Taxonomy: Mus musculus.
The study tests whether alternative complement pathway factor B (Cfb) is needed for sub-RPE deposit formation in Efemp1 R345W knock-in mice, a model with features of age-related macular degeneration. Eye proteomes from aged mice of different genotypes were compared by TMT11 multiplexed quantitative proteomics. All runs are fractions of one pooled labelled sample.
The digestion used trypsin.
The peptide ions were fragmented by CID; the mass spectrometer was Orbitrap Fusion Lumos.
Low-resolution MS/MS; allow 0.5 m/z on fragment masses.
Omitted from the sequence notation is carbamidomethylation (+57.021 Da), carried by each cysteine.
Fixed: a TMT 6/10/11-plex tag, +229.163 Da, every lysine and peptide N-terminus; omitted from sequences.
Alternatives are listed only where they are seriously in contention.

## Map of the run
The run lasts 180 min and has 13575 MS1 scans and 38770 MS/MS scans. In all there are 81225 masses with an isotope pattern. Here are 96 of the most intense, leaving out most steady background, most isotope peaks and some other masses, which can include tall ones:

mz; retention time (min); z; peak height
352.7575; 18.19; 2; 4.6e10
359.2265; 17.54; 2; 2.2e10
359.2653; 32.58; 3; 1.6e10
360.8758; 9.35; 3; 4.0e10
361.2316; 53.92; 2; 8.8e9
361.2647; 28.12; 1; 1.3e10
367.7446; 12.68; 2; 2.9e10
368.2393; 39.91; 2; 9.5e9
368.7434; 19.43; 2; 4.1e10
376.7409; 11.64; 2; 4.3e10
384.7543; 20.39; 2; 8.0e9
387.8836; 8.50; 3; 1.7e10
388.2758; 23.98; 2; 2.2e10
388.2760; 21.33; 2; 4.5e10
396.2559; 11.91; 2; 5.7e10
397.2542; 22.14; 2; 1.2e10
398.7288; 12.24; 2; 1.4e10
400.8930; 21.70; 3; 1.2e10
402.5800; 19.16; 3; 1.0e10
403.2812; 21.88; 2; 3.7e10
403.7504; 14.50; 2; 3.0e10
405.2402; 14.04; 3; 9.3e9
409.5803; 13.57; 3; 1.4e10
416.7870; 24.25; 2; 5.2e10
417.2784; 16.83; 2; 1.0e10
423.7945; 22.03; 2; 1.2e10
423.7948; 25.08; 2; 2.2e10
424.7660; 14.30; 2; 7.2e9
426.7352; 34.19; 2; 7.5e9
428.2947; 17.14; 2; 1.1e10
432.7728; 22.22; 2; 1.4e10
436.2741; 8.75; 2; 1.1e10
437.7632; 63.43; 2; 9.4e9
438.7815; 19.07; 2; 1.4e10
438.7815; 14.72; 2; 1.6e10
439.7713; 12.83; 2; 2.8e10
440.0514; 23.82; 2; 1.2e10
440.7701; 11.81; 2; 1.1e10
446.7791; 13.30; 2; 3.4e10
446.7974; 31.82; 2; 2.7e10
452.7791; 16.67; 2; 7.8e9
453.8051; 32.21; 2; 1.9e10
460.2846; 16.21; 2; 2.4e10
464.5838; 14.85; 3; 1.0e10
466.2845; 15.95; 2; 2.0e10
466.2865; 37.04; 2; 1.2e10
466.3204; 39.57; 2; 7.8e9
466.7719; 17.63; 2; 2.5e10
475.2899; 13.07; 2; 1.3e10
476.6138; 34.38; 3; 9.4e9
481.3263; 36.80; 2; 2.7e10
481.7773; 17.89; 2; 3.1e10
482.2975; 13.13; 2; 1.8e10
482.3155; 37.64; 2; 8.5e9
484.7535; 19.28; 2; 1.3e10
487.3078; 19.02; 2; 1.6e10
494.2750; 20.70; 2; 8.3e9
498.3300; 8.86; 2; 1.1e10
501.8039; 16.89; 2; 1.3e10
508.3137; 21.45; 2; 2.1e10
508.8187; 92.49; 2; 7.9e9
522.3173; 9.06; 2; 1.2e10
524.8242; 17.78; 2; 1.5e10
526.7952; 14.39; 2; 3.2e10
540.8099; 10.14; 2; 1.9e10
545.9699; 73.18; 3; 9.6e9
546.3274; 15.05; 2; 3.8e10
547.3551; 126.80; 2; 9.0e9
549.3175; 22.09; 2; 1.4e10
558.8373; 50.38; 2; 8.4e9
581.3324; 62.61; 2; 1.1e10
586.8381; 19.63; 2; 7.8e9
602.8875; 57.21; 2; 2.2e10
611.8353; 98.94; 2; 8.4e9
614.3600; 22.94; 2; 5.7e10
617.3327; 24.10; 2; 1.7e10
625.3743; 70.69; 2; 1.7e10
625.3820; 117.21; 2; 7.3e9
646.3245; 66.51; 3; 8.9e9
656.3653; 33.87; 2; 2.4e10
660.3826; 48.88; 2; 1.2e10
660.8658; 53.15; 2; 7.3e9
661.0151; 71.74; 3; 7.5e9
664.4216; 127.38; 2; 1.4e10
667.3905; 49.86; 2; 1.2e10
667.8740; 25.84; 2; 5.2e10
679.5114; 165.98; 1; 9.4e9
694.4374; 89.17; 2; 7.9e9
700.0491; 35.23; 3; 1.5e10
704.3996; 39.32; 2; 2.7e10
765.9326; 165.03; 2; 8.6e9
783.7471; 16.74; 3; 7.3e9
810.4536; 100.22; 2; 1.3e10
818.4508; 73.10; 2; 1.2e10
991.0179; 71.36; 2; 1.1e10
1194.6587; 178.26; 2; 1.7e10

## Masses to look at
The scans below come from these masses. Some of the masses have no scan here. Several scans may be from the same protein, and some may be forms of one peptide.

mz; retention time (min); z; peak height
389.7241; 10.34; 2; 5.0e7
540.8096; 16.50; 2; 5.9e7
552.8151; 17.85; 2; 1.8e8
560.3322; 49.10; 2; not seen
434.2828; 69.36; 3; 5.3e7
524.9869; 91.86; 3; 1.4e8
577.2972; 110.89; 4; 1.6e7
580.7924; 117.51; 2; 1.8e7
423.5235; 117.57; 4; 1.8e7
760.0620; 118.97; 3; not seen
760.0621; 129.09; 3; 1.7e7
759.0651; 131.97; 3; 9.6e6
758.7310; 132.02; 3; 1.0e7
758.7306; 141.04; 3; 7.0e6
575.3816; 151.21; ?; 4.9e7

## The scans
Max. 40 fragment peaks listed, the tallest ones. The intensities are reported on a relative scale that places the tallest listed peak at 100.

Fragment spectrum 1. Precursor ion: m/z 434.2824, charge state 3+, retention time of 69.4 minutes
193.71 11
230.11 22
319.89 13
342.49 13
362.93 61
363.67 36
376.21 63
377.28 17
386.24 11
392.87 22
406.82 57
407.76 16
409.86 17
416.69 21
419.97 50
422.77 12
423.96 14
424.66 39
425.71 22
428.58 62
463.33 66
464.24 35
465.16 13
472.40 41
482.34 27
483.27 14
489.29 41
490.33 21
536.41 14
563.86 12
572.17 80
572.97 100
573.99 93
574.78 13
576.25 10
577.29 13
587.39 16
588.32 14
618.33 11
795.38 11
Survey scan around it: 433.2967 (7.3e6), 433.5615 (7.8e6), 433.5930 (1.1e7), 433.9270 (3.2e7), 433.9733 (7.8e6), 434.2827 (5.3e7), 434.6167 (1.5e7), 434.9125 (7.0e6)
Assignments:
193.71 → b1²⁺
342.49 → b4²⁺
376.21 → y1
377.28 → y1 13C
386.24 → b1
392.87 → y5-H2O²⁺
406.82 → b5²⁺
428.58 → parent-H2O³⁺
463.33 → b6²⁺
482.34 → b2-NH3
489.29 → y2
618.33 → y3
Candidates, best first:
1. RLPSELK: very likely, 95%
Protein: DNA-directed RNA polymerase III subunit RPC7-like (Polr3gl, Q8R0C0)

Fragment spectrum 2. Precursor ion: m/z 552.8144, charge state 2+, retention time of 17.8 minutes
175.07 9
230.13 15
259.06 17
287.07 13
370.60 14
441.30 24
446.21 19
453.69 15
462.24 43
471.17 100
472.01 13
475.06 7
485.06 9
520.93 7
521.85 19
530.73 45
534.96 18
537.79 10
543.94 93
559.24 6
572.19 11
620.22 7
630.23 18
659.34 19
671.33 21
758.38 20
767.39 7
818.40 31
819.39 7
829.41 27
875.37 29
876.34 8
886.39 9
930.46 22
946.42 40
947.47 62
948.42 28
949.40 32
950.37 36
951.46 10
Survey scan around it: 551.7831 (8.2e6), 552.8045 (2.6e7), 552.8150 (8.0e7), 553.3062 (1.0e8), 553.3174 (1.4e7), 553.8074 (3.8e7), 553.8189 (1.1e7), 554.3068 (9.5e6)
Assignments:
175.07 → y1
259.06 → a1 or y2-NH3
287.07 → b1
543.94 → parent-H2O²⁺
572.19 → b4
620.22 → y6
671.33 → b5
758.38 → b6
818.40 → y8
819.39 → y8 13C
829.41 → b7
930.46 → b8
Candidates, best first:
1. GPTSVSATR: near certain, 99%
Protein: Photoreceptor-specific nuclear receptor (Nr2e3, Q9QXZ7)

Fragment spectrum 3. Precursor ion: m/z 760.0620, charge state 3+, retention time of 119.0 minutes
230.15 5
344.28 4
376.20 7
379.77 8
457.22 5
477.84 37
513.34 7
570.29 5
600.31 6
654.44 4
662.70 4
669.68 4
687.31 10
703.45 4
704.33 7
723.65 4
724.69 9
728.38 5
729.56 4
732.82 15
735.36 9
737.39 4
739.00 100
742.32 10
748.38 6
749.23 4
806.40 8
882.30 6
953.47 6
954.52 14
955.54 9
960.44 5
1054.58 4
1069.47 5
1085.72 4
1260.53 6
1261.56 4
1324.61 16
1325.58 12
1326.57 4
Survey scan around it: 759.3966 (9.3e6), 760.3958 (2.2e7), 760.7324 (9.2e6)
Assignments:
344.28 → y4²⁺
376.20 → y1
379.77 → y5²⁺
477.84 → y7²⁺
513.34 → y2
600.31 → y3
662.70 → b9²⁺
687.31 → y4
735.36 → b4
806.40 → b5
953.47 → b6
954.52 → y7
955.54 → y7 13C
1069.47 → y8
1324.61 → b9
Candidates, best first:
1. LW[+3.9949]MAAM[+15.9949]QQDPVASSHK: likely, 80%
2. LW[+3.9949]M[+15.9949]AAMQQDPVASSHK: long shot, 5%
3. none of these: long shot, 15%
The doubt is over which residue is modified.
Protein: Glutathione S-transferase omega-1 (Gsto1, O09131)

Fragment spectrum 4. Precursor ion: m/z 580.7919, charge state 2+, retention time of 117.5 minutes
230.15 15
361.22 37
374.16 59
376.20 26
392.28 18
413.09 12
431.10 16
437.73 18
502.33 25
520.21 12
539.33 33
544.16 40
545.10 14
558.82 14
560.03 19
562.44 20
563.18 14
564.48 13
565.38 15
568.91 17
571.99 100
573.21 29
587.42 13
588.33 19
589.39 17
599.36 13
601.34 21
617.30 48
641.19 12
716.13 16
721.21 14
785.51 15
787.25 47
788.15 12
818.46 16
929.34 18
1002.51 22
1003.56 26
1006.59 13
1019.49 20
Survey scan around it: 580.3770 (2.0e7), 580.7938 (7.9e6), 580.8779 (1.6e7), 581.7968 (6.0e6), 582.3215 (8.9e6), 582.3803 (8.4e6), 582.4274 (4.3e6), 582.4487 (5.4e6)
Assignments:
374.16 → y3-H2O
392.28 → y3
437.73 → y8²⁺
544.16 → b3
545.10 → b3 13C
560.03 → y5
571.99 → parent-H2O²⁺
601.34 → b4
617.30 → y6
929.34 → b7
Candidates, best first:
1. GAWGPACGR: long shot, 30%
2. none of these: likely, 70%
Protein: Innate immunity activator protein (Inava, Q7TN12), if the peptide is right

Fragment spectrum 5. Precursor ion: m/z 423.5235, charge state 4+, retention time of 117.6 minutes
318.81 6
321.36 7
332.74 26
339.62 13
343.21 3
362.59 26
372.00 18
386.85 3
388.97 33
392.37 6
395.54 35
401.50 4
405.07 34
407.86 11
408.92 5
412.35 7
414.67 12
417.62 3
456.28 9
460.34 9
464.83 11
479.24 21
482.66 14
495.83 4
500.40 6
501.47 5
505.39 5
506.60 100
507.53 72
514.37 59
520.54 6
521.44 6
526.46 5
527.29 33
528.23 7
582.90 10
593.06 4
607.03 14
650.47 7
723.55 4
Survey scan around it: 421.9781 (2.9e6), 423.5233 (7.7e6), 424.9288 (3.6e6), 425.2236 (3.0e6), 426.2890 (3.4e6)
Assignments: -
Candidates, best first: no reliable match

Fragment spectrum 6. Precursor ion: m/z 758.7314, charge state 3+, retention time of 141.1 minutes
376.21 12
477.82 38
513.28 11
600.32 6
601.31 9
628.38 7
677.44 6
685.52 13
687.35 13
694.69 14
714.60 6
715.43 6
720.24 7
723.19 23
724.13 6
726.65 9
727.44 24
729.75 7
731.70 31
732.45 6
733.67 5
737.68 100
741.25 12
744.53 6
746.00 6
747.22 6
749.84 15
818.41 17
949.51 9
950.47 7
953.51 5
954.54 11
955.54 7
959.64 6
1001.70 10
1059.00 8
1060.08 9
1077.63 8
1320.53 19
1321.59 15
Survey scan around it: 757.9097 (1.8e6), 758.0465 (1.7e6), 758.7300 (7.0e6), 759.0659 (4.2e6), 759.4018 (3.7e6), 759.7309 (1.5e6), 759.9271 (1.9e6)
Assignments:
376.21 → y1
477.82 → y7²⁺
513.28 → y2
600.32 → y3
687.35 → y4
749.84 → b11-H2O²⁺
818.41 → b5
949.51 → b6
950.47 → b6 13C
954.54 → y7
955.54 → y7 13C
1077.63 → b7
1320.53 → b9
1321.59 → b9 13C
Candidates, best first:
1. LWM[+15.9949]AAMQQDPVASSHK: very likely, 95%
Protein: Glutathione S-transferase omega-1 (Gsto1, O09131)

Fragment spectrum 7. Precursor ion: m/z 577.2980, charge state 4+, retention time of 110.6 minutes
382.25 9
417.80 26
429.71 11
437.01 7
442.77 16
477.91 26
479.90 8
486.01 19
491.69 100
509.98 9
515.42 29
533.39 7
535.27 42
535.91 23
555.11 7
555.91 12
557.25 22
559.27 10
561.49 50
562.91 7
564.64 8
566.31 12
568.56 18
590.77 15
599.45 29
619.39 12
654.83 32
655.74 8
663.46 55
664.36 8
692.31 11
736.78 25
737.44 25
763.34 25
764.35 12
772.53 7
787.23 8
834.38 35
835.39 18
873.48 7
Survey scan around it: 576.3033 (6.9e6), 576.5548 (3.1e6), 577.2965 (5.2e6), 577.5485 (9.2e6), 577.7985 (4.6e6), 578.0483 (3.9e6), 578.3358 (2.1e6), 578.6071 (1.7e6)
Assignments:
442.77 → y10³⁺
477.91 → y7²⁺
491.69 → y11³⁺
515.42 → y12³⁺
535.27 → y8²⁺
561.49 → b2
599.45 → y9²⁺
619.39 → b8²⁺
663.46 → y10²⁺
692.31 → b3
736.78 → y11²⁺
763.34 → b4
764.35 → b4 13C
772.53 → y12²⁺
834.38 → b5
835.39 → b5 13C
873.48 → y14²⁺
Candidates, best first:
1. LW[+31.9898]MAAM[+15.9949]QQDPVASSHK: very likely, 85%
2. none of these: long shot, 15%
Protein: Glutathione S-transferase omega-1 (Gsto1, O09131)

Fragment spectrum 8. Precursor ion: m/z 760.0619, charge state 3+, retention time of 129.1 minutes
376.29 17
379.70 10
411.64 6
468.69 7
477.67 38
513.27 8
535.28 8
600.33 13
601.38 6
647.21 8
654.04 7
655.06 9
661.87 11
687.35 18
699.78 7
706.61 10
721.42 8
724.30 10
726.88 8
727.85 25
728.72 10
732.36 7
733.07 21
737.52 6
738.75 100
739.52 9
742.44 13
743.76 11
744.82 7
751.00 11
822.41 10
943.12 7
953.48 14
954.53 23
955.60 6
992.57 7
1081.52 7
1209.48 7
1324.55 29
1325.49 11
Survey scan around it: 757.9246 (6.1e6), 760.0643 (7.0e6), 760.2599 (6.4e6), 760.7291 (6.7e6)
Relative to scan 6, the neutral mass is about 3.99 Da heavier. The peaks in common include scan 6's y1, y2, y3, y4 and y7. Moved by the same mass: scan 6's b5 to 822.41, b6 to 953.48, b7 to 1081.52, b9 to 1324.55.
Assignments:
376.29 → y1
379.70 → y5²⁺
411.64 → b5²⁺
477.67 → y7²⁺ or b6²⁺
513.27 → y2
535.28 → y8²⁺
600.33 → y3
601.38 → y3 13C
687.35 → y4
822.41 → b5
943.12 → b15-H2O²⁺
953.48 → b6
954.53 → y7
955.60 → y7 13C
1081.52 → b7
1209.48 → b8
1324.55 → b9
1325.49 → b9 13C
Candidates, best first:
1. LW[+3.9949]M[+15.9949]AAMQQDPVASSHK: very likely, 85%
2. none of these: long shot, 15%
Protein: Glutathione S-transferase omega-1 (Gsto1, O09131)

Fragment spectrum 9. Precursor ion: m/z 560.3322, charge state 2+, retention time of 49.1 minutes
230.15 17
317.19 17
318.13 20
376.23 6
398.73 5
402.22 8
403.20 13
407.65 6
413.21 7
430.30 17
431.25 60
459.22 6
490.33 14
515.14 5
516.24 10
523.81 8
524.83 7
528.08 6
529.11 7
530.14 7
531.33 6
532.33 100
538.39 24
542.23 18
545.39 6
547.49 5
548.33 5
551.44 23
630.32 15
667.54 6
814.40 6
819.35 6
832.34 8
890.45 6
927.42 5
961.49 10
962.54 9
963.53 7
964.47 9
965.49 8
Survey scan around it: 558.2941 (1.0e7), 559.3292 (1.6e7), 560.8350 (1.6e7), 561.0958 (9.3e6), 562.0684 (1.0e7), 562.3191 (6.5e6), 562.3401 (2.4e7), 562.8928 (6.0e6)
Assignments:
402.22 → b2
490.33 → y4
551.44 → parent-H2O²⁺
630.32 → b4
814.40 → b6-H2O
819.35 → y7
832.34 → b6
927.42 → b7-H2O
Candidates, best first:
1. ATVETTLR: very likely, 85%
2. ATGGNNK: long shot, 5%
Different peptides fit this precursor.
Protein: Cingulin (Cgn, P59242)

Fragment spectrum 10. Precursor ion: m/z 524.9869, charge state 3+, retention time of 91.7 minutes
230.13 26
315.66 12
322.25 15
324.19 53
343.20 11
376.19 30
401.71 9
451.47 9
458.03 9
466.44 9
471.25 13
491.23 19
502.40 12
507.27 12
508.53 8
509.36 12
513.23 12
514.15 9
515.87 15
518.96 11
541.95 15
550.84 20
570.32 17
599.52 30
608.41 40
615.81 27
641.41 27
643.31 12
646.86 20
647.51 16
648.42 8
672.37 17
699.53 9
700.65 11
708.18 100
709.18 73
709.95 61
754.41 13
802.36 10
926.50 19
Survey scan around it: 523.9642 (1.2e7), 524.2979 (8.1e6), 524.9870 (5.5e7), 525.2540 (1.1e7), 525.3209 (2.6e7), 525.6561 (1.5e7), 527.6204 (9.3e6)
Assignments:
324.19 → y3²⁺
343.20 → b1
376.19 → y1
471.25 → b2
491.23 → y2
502.40 → y7²⁺
518.96 → parent-H2O³⁺
541.95 → b8²⁺
570.32 → b3
599.52 → b9²⁺
615.81 → y9²⁺
641.41 → b4
754.41 → b5
802.36 → y5-NH3
926.50 → b7
Candidates, best first:
1. LQVALGDRDK: near certain, 99%
Protein: FYVE and coiled-coil domain-containing protein 1 (Fyco1, Q8VDC1)

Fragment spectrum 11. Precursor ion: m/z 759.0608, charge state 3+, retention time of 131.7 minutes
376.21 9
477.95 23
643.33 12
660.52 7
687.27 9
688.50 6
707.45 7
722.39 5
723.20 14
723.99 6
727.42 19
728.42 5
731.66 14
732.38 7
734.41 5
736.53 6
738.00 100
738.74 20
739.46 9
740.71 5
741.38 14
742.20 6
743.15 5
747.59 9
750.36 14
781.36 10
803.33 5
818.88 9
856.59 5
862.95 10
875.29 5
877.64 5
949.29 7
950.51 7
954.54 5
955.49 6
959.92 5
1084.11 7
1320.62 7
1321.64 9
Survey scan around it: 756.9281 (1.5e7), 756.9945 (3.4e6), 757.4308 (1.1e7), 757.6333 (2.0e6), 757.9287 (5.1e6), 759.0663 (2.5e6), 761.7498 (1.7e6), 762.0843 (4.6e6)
Assignments:
376.21 → y1
477.95 → y7²⁺
660.52 → b3
687.27 → y4
741.38 → y5-NH3
742.20 → y5-NH3 13C
750.36 → b11-H2O²⁺
949.29 → b6
950.51 → b15²⁺
954.54 → y7
1321.64 → b9
Candidates, best first:
1. LWMAAM[+15.9949]QQ[+0.9840]DPVASSHK: long shot, 10%
2. LWMAAM[+15.9949]Q[+0.9840]QDPVASSHK: long shot, 10%
3. LWMAAM[+15.9949]QQDPVASSHK as its M+1 isotope: long shot, 10%
4. none of these: likely, 70%
Protein: Glutathione S-transferase omega-1 (Gsto1, O09131), if the peptide is right

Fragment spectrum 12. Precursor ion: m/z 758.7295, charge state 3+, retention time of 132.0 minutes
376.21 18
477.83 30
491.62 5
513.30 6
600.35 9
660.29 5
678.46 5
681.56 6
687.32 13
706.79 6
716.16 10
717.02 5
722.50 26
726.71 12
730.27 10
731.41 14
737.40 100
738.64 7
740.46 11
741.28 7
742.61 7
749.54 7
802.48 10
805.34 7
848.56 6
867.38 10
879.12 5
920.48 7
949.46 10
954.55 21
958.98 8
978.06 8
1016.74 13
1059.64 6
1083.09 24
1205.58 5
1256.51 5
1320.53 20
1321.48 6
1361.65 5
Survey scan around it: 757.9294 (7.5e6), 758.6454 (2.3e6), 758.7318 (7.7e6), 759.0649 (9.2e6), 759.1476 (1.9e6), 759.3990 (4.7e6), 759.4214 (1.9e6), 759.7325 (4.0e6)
The same precursor as scan 6, but 9 min earlier. A modification may sit on another residue here, which would move the fragments between the two sites. The peaks in common include scan 6's b6, b9, y1, y2, y3, y4, y7 and y7²⁺.
Assignments:
376.21 → y1
477.83 → y7²⁺
491.62 → y11³⁺
513.30 → y2
600.35 → y3
660.29 → b3
687.32 → y4
731.41 → b4
740.46 → y5-H2O
802.48 → b5
949.46 → b6
954.55 → y7
1059.64 → b7-H2O
1205.58 → b8
1320.53 → b9
1321.48 → b9 13C
Candidates, best first:
1. LWMAAM[+15.9949]QQDPVASSHK: near certain, 99%
Protein: Glutathione S-transferase omega-1 (Gsto1, O09131)

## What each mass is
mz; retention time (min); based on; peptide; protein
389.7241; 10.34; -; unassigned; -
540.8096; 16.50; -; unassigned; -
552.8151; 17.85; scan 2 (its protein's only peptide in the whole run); GPTSVSATR; Nr2e3 (rests on one peptide)
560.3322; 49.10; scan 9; ATVETTLR; Cgn
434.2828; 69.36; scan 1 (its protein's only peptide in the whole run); RLPSELK; Polr3gl (rests on one peptide)
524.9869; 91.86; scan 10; LQVALGDRDK; Fyco1
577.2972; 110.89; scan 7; LW[+31.9898]MAAM[+15.9949]QQDPVASSHK; Gsto1
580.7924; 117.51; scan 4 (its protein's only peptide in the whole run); GAWGPACGR (only a guess); Inava, if the peptide is right (rests on one peptide)
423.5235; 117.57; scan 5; unassigned; -
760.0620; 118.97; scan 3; LW[+3.9949]MAAM[+15.9949]QQDPVASSHK (site uncertain); Gsto1
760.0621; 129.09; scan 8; LW[+3.9949]M[+15.9949]AAMQQDPVASSHK; Gsto1
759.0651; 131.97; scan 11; LWMAAM[+15.9949]QQ[+0.9840]DPVASSHK (only a guess); Gsto1, if the peptide is right
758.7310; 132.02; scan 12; LWMAAM[+15.9949]QQDPVASSHK; Gsto1
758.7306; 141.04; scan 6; LWM[+15.9949]AAMQQDPVASSHK; Gsto1
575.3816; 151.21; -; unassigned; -